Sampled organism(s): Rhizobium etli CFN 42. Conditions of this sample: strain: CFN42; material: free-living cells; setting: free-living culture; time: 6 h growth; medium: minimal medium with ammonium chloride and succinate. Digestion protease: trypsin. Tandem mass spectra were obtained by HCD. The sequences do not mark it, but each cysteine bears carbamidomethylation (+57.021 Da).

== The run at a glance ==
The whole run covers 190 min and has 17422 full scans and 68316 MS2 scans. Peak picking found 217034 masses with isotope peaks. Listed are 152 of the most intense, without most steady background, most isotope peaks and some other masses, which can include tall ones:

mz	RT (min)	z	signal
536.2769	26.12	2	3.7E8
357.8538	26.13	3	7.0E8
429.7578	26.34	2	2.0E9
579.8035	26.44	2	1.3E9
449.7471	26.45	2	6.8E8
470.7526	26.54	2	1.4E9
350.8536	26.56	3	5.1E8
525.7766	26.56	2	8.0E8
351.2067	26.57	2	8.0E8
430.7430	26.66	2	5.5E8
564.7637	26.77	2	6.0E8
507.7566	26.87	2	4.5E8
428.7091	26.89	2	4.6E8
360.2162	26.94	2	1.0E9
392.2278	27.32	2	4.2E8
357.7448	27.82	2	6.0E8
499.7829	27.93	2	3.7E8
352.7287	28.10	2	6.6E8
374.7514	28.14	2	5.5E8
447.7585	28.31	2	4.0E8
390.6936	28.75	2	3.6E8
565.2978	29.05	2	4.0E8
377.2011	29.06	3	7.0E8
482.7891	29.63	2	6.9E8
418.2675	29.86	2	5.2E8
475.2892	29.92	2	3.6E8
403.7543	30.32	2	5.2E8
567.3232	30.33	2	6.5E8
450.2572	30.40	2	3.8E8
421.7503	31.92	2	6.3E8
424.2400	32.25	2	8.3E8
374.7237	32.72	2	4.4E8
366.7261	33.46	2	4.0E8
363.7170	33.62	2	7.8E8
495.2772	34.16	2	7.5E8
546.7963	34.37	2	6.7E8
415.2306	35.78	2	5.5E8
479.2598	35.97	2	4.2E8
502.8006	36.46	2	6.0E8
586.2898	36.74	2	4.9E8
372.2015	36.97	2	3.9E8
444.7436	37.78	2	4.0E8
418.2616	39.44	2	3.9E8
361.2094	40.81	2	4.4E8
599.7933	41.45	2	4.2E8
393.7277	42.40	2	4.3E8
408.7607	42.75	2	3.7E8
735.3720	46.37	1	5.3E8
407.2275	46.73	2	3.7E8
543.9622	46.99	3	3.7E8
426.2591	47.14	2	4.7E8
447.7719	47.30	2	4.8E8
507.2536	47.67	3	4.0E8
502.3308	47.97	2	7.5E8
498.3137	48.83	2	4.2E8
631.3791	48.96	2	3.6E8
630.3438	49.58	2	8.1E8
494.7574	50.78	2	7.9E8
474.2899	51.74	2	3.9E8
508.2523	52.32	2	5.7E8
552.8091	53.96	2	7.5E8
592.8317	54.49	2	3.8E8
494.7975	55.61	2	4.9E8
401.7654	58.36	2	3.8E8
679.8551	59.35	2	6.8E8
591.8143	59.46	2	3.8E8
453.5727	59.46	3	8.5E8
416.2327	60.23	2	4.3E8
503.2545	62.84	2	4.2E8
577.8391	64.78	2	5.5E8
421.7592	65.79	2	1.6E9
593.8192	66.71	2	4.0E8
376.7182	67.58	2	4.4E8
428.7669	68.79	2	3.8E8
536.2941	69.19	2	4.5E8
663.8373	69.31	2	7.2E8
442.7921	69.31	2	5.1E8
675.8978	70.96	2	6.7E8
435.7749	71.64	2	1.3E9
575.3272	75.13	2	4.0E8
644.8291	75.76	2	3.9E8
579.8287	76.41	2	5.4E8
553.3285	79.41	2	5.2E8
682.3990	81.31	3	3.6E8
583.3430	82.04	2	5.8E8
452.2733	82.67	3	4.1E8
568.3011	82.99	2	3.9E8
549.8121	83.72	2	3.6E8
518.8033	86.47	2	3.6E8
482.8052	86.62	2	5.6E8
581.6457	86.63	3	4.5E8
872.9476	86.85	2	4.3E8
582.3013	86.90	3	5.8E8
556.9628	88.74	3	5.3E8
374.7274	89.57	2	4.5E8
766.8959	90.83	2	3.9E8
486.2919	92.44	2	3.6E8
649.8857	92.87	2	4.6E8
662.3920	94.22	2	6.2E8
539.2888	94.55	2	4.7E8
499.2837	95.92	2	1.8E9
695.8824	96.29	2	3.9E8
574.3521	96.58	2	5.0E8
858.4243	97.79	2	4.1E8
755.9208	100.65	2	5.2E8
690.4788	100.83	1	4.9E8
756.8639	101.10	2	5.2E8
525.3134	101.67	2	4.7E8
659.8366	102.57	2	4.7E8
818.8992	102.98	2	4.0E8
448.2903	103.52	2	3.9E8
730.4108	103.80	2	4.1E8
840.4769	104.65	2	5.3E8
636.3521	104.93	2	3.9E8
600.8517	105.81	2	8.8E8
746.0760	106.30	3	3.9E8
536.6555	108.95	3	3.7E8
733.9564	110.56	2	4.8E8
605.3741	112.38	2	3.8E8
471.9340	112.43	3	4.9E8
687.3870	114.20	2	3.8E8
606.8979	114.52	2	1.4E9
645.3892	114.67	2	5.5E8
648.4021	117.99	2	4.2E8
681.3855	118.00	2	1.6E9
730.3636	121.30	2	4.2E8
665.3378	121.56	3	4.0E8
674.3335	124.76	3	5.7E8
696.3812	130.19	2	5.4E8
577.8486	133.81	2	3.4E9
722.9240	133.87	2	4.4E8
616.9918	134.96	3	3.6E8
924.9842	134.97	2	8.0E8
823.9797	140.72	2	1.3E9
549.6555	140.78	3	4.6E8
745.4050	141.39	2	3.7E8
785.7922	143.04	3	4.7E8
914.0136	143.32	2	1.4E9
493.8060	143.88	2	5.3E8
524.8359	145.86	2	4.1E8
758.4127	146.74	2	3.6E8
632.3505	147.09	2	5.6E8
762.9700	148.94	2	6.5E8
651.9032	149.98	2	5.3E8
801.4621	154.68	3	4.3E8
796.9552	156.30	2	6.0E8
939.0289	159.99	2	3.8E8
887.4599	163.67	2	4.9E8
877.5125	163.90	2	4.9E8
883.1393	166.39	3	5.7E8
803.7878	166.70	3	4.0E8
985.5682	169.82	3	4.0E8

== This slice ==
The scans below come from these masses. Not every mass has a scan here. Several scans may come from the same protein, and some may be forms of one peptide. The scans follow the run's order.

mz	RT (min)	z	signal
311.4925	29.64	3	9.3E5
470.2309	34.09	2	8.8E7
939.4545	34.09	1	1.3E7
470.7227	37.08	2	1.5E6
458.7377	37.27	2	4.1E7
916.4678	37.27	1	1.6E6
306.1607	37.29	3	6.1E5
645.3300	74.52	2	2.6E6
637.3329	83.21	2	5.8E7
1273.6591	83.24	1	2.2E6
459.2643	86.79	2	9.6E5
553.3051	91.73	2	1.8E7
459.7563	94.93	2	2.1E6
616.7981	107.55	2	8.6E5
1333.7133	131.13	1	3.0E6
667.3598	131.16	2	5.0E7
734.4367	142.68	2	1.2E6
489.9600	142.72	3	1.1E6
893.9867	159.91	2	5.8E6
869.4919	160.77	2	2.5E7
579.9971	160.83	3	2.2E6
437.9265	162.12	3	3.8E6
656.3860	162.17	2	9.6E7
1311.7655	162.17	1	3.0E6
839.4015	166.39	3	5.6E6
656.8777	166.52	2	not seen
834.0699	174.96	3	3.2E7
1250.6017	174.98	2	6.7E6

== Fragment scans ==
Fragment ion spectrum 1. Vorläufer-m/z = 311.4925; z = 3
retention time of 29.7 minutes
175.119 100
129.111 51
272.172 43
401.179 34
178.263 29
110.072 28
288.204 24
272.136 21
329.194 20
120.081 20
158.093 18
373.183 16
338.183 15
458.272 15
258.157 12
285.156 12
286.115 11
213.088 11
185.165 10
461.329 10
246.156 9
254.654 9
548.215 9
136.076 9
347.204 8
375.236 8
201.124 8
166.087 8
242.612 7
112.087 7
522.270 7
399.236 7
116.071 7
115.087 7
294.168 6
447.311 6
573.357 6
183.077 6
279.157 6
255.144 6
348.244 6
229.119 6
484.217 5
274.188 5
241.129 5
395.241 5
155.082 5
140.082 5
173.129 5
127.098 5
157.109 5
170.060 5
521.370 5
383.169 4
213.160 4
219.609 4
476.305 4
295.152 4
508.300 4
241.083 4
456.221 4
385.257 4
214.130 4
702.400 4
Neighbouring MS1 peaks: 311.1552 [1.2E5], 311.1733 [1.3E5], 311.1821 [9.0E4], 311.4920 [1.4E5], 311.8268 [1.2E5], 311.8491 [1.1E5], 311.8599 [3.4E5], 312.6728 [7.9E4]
Peak labels:
175.119: y1 +R
272.172: y2 +P
385.257: y3 +I
272.136: b2 +RD
401.179: b3 +E
548.215: b4 +M[+15.9949]
157.109: y1-H2O
158.093: y1-NH3
255.144: y2-NH3
383.169: b3-H2O
484.217: b4-CH4SO
373.183: a3
112.087: immonium R-NH3
Best hit: RDEM[+15.9949]IPR, secure, 99%

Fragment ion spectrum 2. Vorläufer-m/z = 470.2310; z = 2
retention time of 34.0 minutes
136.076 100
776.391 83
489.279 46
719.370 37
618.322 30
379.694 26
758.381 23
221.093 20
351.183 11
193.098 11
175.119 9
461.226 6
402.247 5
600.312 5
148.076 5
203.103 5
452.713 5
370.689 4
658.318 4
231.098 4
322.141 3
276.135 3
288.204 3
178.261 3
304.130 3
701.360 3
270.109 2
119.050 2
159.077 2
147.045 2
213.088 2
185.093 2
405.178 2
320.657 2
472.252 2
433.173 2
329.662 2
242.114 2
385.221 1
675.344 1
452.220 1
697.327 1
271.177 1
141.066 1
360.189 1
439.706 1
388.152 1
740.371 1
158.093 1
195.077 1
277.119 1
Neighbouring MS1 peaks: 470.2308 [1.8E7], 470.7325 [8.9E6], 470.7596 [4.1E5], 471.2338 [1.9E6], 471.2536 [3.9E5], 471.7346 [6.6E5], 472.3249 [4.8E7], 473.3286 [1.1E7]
Peak labels:
175.119: y1 +R
288.204: y2 +I
402.247: y3 +N
489.279: y4 +S
618.322: y5 +E
719.370: y6 +T
360.189: y6²⁺
776.391: y7 +G
221.093: b2 +YG
322.141: b3 +T
158.093: y1-NH3
271.177: y2-NH3
385.221: y3-NH3
472.252: y4-NH3
600.312: y5-H2O
701.360: y6-H2O
351.183: y6-H2O²⁺
758.381: y7-H2O
379.694: y7-H2O²⁺
304.130: b3-H2O
433.173: b4-H2O
193.098: a2
461.226: p-H2O²⁺
141.066: int. GT-H2O
159.077: int. GT
203.103: int. TE-CO
213.088: int. TE-H2O
231.098: int. TE
136.076: immonium Y
Best hit: YGTESNIR, secure, 99%

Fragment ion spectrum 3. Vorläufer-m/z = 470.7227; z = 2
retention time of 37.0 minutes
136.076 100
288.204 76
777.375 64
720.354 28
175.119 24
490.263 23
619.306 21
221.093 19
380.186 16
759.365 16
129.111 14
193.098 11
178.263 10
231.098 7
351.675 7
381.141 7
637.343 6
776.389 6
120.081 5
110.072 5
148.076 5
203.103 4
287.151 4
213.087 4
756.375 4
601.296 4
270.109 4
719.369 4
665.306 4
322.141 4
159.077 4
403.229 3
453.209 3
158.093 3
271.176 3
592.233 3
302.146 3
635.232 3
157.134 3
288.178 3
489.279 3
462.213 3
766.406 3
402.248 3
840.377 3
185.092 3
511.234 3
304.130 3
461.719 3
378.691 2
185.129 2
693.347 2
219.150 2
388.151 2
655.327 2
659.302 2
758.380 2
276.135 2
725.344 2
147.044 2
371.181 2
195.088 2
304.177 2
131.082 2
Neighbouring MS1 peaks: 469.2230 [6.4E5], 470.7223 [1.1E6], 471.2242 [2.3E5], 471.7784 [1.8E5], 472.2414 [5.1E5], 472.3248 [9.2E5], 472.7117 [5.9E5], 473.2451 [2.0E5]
Against scan 2, this peptide measures about 0.98 Da heavier. Recurring here: that scan's b2, b3, y1 and y2. Shifted by that mass: scan 2's y3 to 403.229, y4 to 490.263, y5 to 619.306, y6 to 720.354, y7 to 777.375.
Peak labels:
175.119: y1 +R
288.204: y2 +I
403.229: y3 +N[+0.9840]
490.263: y4 +S
619.306: y5 +E
720.354: y6 +T
777.375: y7 +G
221.093: b2 +YG
322.141: b3 +T
158.093: y1-NH3
271.176: y2-NH3
601.296: y5-H2O
351.675: y6-H2O²⁺
759.365: y7-H2O
380.186: y7-H2O²⁺
304.130: b3-H2O
635.232: b6-H2O
193.098: a2
461.719: p-H2O²⁺
462.213: p-NH3²⁺
131.082: int. GT-CO
159.077: int. GT
203.103: int. TE-CO
213.087: int. TE-H2O
231.098: int. TE
136.076: immonium Y
Best hit: YGTESN[+0.9840]IR, secure, 99%

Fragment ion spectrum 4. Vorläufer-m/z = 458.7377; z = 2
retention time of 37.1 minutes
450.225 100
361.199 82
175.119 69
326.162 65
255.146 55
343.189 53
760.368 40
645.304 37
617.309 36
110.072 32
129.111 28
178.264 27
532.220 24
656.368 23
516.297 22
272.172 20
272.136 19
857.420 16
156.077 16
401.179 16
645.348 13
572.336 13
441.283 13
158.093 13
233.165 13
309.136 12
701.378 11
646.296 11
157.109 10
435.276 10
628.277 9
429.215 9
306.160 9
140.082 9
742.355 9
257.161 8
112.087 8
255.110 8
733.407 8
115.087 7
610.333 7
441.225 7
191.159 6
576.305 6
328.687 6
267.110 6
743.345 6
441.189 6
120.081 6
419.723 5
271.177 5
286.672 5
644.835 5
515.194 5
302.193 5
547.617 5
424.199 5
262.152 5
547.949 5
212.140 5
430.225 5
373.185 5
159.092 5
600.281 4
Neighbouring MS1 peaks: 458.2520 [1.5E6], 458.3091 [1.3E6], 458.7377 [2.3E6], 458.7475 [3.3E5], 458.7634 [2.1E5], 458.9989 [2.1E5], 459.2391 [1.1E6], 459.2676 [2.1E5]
Against scan 1, this peptide measures about 15.99 Da lighter. The peaks in common include scan 1's b2, b3, y1 and y2. Moved by the same mass: scan 1's b4 to 532.220.
Peak labels:
175.119: y1 +R
272.172: y2 +P
516.297: y4 +MI
760.368: y6 +DE
272.136: b2 +RD
401.179: b3 +E
532.220: b4 +M
645.304: b5 +I
742.355: b6 +P
157.109: y1-H2O
158.093: y1-NH3
255.146: y2-NH3
743.345: y6-NH3
255.110: b2-NH3
515.194: b4-NH3
628.277: b5-NH3
373.185: a3
617.309: a5
450.225: p-NH3²⁺
112.087: immonium R-NH3
Best hit: RDEMIPR, secure, 99%

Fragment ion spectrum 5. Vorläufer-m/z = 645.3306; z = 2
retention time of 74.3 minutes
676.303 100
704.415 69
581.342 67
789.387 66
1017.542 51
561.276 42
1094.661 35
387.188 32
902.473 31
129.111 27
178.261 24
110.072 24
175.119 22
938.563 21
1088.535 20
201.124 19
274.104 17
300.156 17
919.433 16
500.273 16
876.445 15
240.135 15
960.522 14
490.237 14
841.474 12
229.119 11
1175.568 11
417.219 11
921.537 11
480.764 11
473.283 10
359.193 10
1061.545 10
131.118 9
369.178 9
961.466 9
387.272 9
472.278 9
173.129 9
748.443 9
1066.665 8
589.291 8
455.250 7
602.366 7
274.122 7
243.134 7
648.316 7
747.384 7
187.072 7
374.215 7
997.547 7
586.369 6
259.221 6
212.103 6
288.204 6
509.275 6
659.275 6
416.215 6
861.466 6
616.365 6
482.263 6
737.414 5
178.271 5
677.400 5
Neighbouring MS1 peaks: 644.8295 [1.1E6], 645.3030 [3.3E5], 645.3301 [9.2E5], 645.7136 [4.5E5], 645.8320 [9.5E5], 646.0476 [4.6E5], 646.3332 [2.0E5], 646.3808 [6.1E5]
Peak labels:
175.119: y1 +R
374.215: y3 +QA
473.283: y4 +V
586.369: y5 +I
861.466: y7 +QM[+15.9949]
1061.545: y9 +AE
229.119: b2 +VE
300.156: b3 +A
997.547: y9-CH4SO
201.124: a2
Best hit: VEAEQM[+15.9949]IVQAR, probable, 90%
Apparently also in the isolation window: LSGELLDASNNR (2+, m/z 644.83): b4 387.188, y4 490.237, b5 500.273, y5 561.276, y6 676.303, y7 789.387, y8 902.473, y10 1088.535, y11 1175.568

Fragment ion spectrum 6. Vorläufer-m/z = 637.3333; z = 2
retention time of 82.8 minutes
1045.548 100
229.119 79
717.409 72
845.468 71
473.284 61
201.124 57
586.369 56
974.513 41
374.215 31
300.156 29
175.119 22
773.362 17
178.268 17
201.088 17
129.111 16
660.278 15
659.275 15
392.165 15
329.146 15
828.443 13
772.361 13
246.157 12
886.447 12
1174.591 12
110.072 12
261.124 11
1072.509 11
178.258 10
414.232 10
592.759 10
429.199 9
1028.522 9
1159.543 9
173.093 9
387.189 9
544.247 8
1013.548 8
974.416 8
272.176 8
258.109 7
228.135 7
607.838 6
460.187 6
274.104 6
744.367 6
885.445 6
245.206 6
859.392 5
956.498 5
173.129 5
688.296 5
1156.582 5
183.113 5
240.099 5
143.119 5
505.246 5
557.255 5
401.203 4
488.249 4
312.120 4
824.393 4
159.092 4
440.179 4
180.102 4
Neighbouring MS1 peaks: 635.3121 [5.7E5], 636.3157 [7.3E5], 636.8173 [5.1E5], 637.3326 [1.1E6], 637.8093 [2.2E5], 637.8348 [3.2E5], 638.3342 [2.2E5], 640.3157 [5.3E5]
Against scan 5, the neutral mass is about 15.99 Da lighter. Shared peaks include that scan's b2, b3, y1, y3, y4 and y5. Shifted by that mass: that scan's y7 to 845.468, y9 to 1045.548.
Peak labels:
175.119: y1 +R
246.157: y2 +A
374.215: y3 +Q
473.284: y4 +V
586.369: y5 +I
717.409: y6 +M
845.468: y7 +Q
974.513: y8 +E
1045.548: y9 +A
1174.591: y10 +E
229.119: b2 +VE
300.156: b3 +A
429.199: b4 +E
557.255: b5 +Q
688.296: b6 +M
828.443: y7-NH3
956.498: y8-H2O
1156.582: y10-H2O
201.124: a2
401.203: a4
173.093: int. EA-CO
201.088: int. EA
228.135: int. VQ
240.099: int. EQ-H2O
258.109: int. EQ
329.146: int. AEQ
460.187: int. AEQM
Best hit: VEAEQMIVQAR, secure, 99%

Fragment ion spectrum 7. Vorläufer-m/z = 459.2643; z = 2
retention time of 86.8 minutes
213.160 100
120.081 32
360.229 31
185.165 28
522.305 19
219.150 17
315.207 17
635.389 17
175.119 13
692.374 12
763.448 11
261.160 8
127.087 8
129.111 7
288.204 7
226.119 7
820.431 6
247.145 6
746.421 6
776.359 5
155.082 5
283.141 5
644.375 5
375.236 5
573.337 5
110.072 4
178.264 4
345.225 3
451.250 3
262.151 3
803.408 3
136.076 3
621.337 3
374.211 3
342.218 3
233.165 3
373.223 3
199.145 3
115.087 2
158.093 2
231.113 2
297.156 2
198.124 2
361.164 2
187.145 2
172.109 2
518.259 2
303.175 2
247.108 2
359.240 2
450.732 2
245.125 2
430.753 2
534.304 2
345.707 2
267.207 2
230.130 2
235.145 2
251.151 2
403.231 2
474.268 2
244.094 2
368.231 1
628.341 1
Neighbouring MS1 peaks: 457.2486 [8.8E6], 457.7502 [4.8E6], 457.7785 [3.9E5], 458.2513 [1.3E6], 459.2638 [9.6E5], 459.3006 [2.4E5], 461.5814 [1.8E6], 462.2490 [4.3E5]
Peak labels:
175.119: y1 +R
262.151: y2 +S
375.236: y3 +L
522.305: y4 +F
635.389: y5 +I
763.448: y6 +Q
430.753: y7²⁺ +P
155.082: b2 +GP
283.141: b3 +Q
158.093: y1-NH3
245.125: y2-NH3
746.421: y6-NH3
373.223: y6-H2O²⁺
127.087: a2
120.081: immonium F
Best hit: GPQIFLSR, secure, 99%

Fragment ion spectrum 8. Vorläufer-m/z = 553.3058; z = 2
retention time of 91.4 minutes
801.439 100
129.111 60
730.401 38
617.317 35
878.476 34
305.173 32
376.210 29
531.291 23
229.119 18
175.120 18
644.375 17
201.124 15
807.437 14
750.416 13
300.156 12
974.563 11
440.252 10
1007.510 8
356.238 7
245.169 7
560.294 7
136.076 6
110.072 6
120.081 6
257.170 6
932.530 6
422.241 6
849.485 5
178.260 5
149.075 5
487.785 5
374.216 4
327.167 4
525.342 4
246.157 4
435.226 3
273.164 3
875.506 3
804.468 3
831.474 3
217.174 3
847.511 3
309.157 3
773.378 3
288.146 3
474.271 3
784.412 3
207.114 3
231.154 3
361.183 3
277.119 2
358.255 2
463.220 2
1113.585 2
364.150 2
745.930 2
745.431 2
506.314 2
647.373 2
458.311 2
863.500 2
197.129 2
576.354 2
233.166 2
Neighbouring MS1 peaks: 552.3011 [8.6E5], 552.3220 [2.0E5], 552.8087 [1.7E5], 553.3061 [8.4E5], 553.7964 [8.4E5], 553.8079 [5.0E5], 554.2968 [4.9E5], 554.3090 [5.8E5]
Peak labels: no assignments
Best hit: unknown
A peptide near this m/z would explain some peaks: VEAYIGIADR (2+, m/z 553.80): y1 175.120, b2 229.119, b3 300.156, y3 361.183, b4 463.220, y4 474.271, y5 531.291, y6 644.375, y7 807.437, y8 878.476, y9 1007.510

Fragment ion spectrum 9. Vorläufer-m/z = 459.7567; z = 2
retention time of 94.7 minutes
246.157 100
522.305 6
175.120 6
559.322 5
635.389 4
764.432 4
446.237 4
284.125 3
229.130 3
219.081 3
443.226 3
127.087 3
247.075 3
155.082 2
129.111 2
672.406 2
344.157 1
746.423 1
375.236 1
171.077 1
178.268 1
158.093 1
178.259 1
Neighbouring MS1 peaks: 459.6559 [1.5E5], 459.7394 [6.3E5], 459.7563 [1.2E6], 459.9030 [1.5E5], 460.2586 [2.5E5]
Compared with scan 7, the neutral mass is about 0.98 Da heavier. Shared peaks include scan 7's b2, y1, y3, y4 and y5. Shifted by that mass: that scan's b3 to 284.125, y6 to 764.432.
Peak labels:
175.120: y1 +R
375.236: y3 +LS
522.305: y4 +F
635.389: y5 +I
764.432: y6 +Q[+0.9840]
155.082: b2 +GP
284.125: b3 +Q[+0.9840]
158.093: y1-NH3
746.423: y6-H2O
127.087: a2
Best hit: GPQ[+0.9840]IFLSR, secure, 99%

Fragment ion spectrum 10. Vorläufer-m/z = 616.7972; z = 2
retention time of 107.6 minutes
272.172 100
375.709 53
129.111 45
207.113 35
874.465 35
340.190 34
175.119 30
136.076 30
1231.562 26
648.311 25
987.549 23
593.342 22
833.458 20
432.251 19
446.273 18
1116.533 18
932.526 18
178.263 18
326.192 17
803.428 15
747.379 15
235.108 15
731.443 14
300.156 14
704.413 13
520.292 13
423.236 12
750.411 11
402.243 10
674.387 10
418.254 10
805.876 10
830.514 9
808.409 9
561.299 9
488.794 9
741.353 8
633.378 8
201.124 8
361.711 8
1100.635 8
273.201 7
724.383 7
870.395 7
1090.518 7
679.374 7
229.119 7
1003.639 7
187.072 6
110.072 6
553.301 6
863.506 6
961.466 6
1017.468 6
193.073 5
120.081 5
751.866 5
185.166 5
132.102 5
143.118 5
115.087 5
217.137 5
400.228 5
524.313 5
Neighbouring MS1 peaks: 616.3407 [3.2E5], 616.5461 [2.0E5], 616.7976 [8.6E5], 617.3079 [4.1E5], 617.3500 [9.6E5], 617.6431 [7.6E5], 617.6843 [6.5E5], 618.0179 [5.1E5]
Peak labels:
175.119: y1 +R
648.311: y5
747.379: y6 +V
1090.518: y9 +DDL
115.087: a2
Best hit: AADDLVGWTER, favoured, 70%

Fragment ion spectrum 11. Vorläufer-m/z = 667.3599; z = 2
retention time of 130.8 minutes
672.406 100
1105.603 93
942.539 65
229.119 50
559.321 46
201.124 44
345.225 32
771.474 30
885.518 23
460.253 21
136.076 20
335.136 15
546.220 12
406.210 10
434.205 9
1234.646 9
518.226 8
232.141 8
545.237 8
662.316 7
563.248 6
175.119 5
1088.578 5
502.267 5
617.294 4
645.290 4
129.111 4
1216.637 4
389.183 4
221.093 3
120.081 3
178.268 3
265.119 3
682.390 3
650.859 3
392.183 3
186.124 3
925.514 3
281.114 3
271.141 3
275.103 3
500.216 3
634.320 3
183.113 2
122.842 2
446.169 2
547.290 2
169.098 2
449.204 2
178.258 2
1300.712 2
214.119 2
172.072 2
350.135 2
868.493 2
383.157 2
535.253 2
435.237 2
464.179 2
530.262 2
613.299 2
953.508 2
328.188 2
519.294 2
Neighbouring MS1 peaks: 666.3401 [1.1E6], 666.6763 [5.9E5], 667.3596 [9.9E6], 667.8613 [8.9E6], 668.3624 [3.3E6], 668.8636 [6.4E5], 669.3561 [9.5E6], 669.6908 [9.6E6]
Peak labels:
175.119: y1 +R
232.141: y2 +G
345.225: y3 +L
460.253: y4 +D
559.321: y5 +V
672.406: y6 +I
771.474: y7 +V
885.518: y8 +N
942.539: y9 +G
1105.603: y10 +Y
1234.646: y11 +E
229.119: b2 +VE
392.183: b3 +Y
449.204: b4 +G
563.248: b5 +N
662.316: b6 +V
868.493: y8-NH3
925.514: y9-NH3
1088.578: y10-NH3
1216.637: y11-H2O
545.237: b5-H2O
546.220: b5-NH3
645.290: b6-NH3
201.124: a2
535.253: a5
634.320: a6
172.072: int. GN
186.124: int. NV-CO
214.119: int. NV
221.093: int. YG
271.141: int. GNV
328.188: int. IVD
335.136: int. YGN
350.135: int. EYG
434.205: int. YGNV
464.179: int. EYGN
136.076: immonium Y
Best hit: VEYGNVIVDLGR, secure, 99%

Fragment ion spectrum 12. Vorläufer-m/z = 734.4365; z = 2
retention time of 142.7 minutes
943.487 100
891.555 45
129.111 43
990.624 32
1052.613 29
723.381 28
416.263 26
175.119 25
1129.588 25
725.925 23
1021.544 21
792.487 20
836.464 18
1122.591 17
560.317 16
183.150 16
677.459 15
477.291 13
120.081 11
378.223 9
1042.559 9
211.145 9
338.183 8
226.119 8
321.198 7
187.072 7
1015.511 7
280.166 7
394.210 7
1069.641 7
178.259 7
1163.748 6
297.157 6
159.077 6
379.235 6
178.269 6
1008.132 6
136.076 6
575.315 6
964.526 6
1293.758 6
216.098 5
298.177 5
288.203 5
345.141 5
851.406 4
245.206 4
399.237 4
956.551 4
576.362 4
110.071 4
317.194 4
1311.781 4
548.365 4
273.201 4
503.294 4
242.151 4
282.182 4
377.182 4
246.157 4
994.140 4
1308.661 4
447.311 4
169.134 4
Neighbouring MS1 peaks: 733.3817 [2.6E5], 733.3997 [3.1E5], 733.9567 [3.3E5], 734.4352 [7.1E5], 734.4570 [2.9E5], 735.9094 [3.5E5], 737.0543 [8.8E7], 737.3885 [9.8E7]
Peak labels:
175.119: y1 +R
246.157: y2 +A
416.263: y4 +AV
956.551: y9
1069.641: y10 +L
399.237: b3 +RLE
1052.613: b9
1293.758: b12 +AVA
725.925: p-NH3²⁺
Best hit: RLELLQIADAVAR, secure, 99%

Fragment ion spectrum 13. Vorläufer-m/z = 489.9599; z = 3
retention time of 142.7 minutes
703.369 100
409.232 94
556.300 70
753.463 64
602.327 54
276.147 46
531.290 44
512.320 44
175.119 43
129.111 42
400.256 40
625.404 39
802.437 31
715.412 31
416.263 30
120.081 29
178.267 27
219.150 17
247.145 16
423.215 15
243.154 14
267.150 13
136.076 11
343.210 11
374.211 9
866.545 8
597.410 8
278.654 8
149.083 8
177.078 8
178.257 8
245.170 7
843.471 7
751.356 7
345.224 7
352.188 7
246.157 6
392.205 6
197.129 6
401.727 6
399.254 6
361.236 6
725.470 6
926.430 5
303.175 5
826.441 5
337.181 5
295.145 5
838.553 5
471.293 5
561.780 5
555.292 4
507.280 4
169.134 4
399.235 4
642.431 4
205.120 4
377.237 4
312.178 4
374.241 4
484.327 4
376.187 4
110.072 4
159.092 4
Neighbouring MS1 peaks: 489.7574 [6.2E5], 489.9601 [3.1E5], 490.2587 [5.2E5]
Same neutral mass as scan 12, in a different charge state and at about the same time. Shared peaks include that scan's b3, y1, y2 and y4.
Peak labels:
175.119: y1 +R
246.157: y2 +A
345.224: y3 +V
416.263: y4 +A
531.290: y5 +D
602.327: y6 +A
715.412: y7 +I
843.471: y8 +Q
399.235: b3 +RLE
512.320: b4 +L
625.404: b5 +L
753.463: b6 +Q
377.237: b6²⁺
866.545: b7 +I
826.441: y8-NH3
484.327: a4
597.410: a5
725.470: a6
838.553: a7
Best hit: RLELLQIADAVAR, secure, 99%

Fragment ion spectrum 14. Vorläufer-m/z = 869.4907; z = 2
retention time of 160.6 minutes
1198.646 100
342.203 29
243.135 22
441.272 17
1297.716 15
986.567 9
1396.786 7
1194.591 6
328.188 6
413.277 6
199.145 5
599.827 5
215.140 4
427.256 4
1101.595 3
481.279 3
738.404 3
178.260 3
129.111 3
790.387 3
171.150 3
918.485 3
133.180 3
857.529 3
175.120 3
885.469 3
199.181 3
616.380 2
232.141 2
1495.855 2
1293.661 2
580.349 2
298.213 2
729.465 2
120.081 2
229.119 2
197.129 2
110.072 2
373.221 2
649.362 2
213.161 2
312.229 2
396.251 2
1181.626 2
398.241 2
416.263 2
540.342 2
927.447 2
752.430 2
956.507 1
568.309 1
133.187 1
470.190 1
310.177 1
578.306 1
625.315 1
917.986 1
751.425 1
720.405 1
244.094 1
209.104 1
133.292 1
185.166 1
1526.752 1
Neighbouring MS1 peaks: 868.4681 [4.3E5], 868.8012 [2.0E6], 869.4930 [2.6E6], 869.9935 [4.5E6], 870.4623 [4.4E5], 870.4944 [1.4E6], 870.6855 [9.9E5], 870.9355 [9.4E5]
Peak labels:
175.120: y1 +R
232.141: y2 +G
416.263: y4 +AI
616.380: y6 +SL
729.465: y7 +L
857.529: y8 +Q
986.567: y9 +E
1101.595: y10 +D
1198.646: y11 +P
599.827: y11²⁺
1297.716: y12 +V
649.362: y12²⁺
1396.786: y13 +V
1495.855: y14 +V
243.135: b2 +IE
342.203: b3 +V
441.272: b4 +V
540.342: b5 +V
1181.626: y11-NH3
215.140: a2
413.277: a4
171.150: int. VV-CO
197.129: int. VP
199.145: int. VV
229.119: int. EV
298.213: int. VVV
310.177: int. EVV-H2O
328.188: int. EVV
427.256: int. EVVV
470.190: int. PDEQ
Best hit: IEVVVPDEQLSLAIGR, secure, 99%

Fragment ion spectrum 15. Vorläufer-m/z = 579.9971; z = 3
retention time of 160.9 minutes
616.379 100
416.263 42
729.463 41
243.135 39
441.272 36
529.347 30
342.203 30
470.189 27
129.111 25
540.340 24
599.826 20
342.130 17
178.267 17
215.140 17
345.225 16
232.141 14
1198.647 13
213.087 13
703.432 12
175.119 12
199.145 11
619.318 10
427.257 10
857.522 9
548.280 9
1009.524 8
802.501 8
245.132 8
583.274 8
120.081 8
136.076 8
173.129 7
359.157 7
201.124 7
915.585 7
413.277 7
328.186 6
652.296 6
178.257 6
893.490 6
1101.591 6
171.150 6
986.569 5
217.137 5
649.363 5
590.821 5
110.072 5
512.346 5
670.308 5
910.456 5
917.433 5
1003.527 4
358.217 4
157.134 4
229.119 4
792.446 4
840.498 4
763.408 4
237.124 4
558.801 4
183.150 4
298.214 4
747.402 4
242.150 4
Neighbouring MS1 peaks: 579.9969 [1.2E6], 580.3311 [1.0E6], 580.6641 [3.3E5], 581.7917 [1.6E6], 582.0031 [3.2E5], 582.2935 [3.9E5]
Same neutral mass as scan 14, at another charge and at about the same time. Shared peaks include that scan's y6, y7, y8, y9, y10, y11, y11²⁺ and y12²⁺.
Peak labels:
175.119: y1 +R
232.141: y2 +G
345.225: y3 +I
416.263: y4 +A
529.347: y5 +L
616.379: y6 +S
729.463: y7 +L
857.522: y8 +Q
986.569: y9 +E
1101.591: y10 +D
1198.647: y11 +P
599.826: y11²⁺
649.363: y12²⁺ +V
243.135: b2 +IE
342.203: b3 +V
441.272: b4 +V
540.340: b5 +V
1009.524: b9
840.498: y8-NH3
590.821: y11-H2O²⁺
215.140: a2
413.277: a4
512.346: a5
171.150: int. VV-CO
173.129: int. LS-CO
199.145: int. VV
201.124: int. LS
213.087: int. PD
229.119: int. EV
242.150: int. QL
298.214: int. VVV
328.186: int. EVV
342.130: int. PDE
427.257: int. EVVV
470.189: int. PDEQ
583.274: int. PDEQL
670.308: int. PDEQLS
Best hit: IEVVVPDEQLSLAIGR, secure, 99%

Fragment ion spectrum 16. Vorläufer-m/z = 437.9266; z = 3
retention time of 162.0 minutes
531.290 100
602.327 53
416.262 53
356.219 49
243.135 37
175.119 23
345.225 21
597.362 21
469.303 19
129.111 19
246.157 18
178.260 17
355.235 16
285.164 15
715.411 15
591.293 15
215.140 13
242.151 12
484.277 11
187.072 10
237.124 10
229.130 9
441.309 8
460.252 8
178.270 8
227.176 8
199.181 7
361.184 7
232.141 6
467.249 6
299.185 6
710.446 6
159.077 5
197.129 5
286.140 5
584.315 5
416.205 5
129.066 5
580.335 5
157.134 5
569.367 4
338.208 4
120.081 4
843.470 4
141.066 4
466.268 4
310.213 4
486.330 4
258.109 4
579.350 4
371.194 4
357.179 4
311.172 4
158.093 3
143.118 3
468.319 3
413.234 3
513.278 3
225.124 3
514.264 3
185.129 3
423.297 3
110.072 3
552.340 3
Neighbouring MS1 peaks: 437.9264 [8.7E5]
Compared with scan 13, this peptide measures about 156.10 Da lighter. Recurring here: that scan's y1, y2, y3, y4, y5, y6, y7 and y8. Shifted by that mass: that scan's b3 to 243.135 (b2 here), b4 to 356.219 (b3 here), b5 to 469.303 (b4 here), b6 to 597.362 (b5 here), b7 to 710.446 (b6 here).
Peak labels:
175.119: y1 +R
246.157: y2 +A
345.225: y3 +V
416.262: y4 +A
531.290: y5 +D
602.327: y6 +A
715.411: y7 +I
843.470: y8 +Q
243.135: b2 +LE
356.219: b3 +L
469.303: b4 +L
597.362: b5 +Q
710.446: b6 +I
158.093: y1-NH3
229.130: y2-NH3
513.278: y5-H2O
514.264: y5-NH3
584.315: y6-H2O
413.234: y8-H2O²⁺
225.124: b2-H2O
338.208: b3-H2O
579.350: b5-H2O
580.335: b5-NH3
215.140: a2
441.309: a4
569.367: a5
157.134: int. IA-CO
159.077: int. AD-CO
185.129: int. IA
187.072: int. AD
199.181: int. LL-CO
227.176: int. LL
242.151: int. LQ
258.109: int. ADA
286.140: int. DAV
355.235: int. LLQ
357.179: int. ADAV
371.194: int. IADA
468.319: int. LLQI
484.277: int. ELLQ
Best hit: LELLQIADAVAR, secure, 99%

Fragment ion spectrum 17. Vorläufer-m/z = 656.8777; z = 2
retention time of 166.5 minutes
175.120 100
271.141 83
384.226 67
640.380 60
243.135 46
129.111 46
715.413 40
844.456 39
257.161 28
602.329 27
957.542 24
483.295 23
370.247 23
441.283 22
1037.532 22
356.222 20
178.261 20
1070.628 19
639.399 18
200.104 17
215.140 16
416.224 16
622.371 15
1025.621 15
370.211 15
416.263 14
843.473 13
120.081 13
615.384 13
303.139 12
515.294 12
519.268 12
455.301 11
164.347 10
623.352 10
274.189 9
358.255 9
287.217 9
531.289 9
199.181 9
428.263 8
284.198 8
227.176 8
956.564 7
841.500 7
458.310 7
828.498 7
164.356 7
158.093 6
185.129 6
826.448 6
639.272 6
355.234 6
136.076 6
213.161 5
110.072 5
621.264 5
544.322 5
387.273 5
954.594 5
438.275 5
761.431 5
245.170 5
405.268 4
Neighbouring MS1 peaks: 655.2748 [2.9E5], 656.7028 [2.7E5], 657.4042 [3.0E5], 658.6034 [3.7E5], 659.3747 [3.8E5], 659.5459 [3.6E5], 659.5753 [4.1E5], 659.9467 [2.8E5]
Compared with scan 16, this peptide measures about 0.98 Da heavier. Recurring here: scan 16's b2, b3, y1, y4, y5, y6 and y7. Moved by the same mass: that scan's y8 to 844.456.
Peak labels:
175.120: y1 +R
416.263: y4 +AVA
531.289: y5 +D
602.329: y6 +A
715.413: y7 +I
844.456: y8 +Q[+0.9840]
957.542: y9 +L
1070.628: y10 +L
243.135: b2 +LE
356.222: b3 +L
158.093: y1-NH3
826.448: y8-H2O
215.140: a2
Best hit: LELLQ[+0.9840]IADAVAR, secure, 98%

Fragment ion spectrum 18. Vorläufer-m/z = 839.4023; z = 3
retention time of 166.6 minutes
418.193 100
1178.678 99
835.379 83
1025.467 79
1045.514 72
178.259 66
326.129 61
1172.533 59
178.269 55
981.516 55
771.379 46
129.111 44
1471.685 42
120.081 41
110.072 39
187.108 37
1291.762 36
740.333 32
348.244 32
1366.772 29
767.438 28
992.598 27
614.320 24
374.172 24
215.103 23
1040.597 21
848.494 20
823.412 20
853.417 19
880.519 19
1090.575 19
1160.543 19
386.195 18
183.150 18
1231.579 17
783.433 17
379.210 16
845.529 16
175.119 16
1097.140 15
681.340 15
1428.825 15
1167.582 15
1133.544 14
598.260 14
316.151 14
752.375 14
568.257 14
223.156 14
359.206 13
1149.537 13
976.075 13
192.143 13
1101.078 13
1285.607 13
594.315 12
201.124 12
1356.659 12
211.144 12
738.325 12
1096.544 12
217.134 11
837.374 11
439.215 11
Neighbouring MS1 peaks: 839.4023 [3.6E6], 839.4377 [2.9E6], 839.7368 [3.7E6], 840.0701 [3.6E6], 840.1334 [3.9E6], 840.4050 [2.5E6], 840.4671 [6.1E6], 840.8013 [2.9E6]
Peak labels:
175.119: y1 +R
379.210: y3 +FG
738.325: y6 +PM[+15.9949]D
835.379: y7 +P
418.193: y7²⁺
1045.514: y9 +PL
1160.543: y10 +D
1231.579: y11 +A
598.260: b5
740.333: b7 +AA
853.417: b8 +L
1025.467: b10 +GD
1172.533: b11 +F
1356.659: b13 +IA
1471.685: b14 +D
771.379: y7-CH4SO
386.195: y7-CH4SO²⁺
981.516: y9-CH4SO
1096.544: y10-CH4SO
1167.582: y11-CH4SO
120.081: immonium F
Best hit: DRNPDAALGDFIADPLPPM[+15.9949]DFGR, secure, 99%

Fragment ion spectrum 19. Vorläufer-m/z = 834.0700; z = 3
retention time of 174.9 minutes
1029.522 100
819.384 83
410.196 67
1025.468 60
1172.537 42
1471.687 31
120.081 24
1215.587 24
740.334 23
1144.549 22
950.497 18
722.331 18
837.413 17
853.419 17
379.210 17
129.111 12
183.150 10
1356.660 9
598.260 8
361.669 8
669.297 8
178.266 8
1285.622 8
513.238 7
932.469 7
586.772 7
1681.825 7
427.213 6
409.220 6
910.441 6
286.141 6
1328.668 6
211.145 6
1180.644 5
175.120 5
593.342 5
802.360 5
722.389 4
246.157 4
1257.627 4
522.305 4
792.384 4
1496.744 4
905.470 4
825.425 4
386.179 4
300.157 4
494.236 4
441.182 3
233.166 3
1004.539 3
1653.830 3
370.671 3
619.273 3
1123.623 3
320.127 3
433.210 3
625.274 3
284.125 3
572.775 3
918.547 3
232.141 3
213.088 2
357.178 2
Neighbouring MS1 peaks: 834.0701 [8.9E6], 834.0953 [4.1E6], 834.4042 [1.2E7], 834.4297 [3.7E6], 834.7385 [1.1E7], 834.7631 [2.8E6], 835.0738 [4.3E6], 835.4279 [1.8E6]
Compared with scan 18, the neutral mass is about 16.00 Da lighter. The peaks in common include scan 18's b7, b8, b10, b11, b13, b14, y1 and y3. Moved by the same mass, divided by the ion's charge: that scan's y6 to 722.331, y7 to 819.384, y7²⁺ to 410.196, y9 to 1029.522, y10 to 1144.549.
Peak labels:
175.120: y1 +R
232.141: y2 +G
379.210: y3 +F
494.236: y4 +D
625.274: y5 +M
722.331: y6 +P
361.669: y6²⁺
819.384: y7 +P
410.196: y7²⁺
932.469: y8 +L
1029.522: y9 +P
1144.549: y10 +D
572.775: y10²⁺
1215.587: y11 +A
1328.668: y12 +I
386.179: b3 +DRN
598.260: b5 +PD
669.297: b6 +A
740.334: b7 +A
370.671: b7²⁺
853.419: b8 +L
427.213: b8²⁺
910.441: b9 +G
1025.468: b10 +D
513.238: b10²⁺
1172.537: b11 +F
586.772: b11²⁺
1285.622: b12 +I
1356.660: b13 +A
1471.687: b14 +D
1681.825: b16 +PL
802.360: y7-NH3
825.425: a8
1257.627: a12
1653.830: a16
183.150: int. PL-CO
211.145: int. PL
213.088: int. PD
284.125: int. PDA
286.141: int. LGD
300.157: int. IAD
320.127: int. GDF
357.178: int. ALGD
433.210: int. LGDF
441.182: int. PPMD
120.081: immonium F
Best hit: DRNPDAALGDFIADPLPPMDFGR, secure, 99%

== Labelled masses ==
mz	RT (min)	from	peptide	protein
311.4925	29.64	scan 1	RDEM[+15.9949]IPR	nusA
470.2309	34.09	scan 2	YGTESNIR	nusA
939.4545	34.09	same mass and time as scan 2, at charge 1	YGTESNIR	nusA
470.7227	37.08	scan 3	YGTESN[+0.9840]IR	nusA
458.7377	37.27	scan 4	RDEMIPR	nusA
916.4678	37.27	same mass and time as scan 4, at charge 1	RDEMIPR	nusA
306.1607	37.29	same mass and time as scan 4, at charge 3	RDEMIPR	nusA
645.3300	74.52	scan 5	VEAEQM[+15.9949]IVQAR	nusA
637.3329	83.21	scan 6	VEAEQMIVQAR	nusA
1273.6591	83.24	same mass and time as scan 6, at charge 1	VEAEQMIVQAR	nusA
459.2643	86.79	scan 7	GPQIFLSR	nusA
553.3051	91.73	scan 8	unknown	-
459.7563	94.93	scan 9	GPQ[+0.9840]IFLSR	nusA
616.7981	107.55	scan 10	AADDLVGWTER (uncertain)	nusA, if the peptide is right
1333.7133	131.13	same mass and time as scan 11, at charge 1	VEYGNVIVDLGR	nusA
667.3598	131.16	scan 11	VEYGNVIVDLGR	nusA
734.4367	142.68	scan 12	RLELLQIADAVAR	nusA
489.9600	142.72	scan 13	RLELLQIADAVAR	nusA
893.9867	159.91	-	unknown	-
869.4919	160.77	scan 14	IEVVVPDEQLSLAIGR	nusA
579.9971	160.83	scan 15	IEVVVPDEQLSLAIGR	nusA
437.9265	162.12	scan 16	LELLQIADAVAR	nusA
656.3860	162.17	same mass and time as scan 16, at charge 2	LELLQIADAVAR	nusA
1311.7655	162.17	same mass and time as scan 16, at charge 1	LELLQIADAVAR	nusA
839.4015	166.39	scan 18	DRNPDAALGDFIADPLPPM[+15.9949]DFGR	nusA
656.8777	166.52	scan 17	LELLQ[+0.9840]IADAVAR	nusA
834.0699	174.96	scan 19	DRNPDAALGDFIADPLPPMDFGR	nusA
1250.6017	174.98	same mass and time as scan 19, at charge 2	DRNPDAALGDFIADPLPPMDFGR	nusA

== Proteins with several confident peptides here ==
- Scans 1, 2, 3, 4, 5, 6, 7, 9, 11, 12, 13, 14, 15, 16, 17, 18 and 19: 9 peptides of Transcription termination/antitermination protein NusA (nusA, Q2KDZ3). These scans cover residues 7-19, 44-51, 87-109, 150-161, 168-174, 196-203, 309-324 and 497-507 of its 533 residues. Scan 10 may belong here too.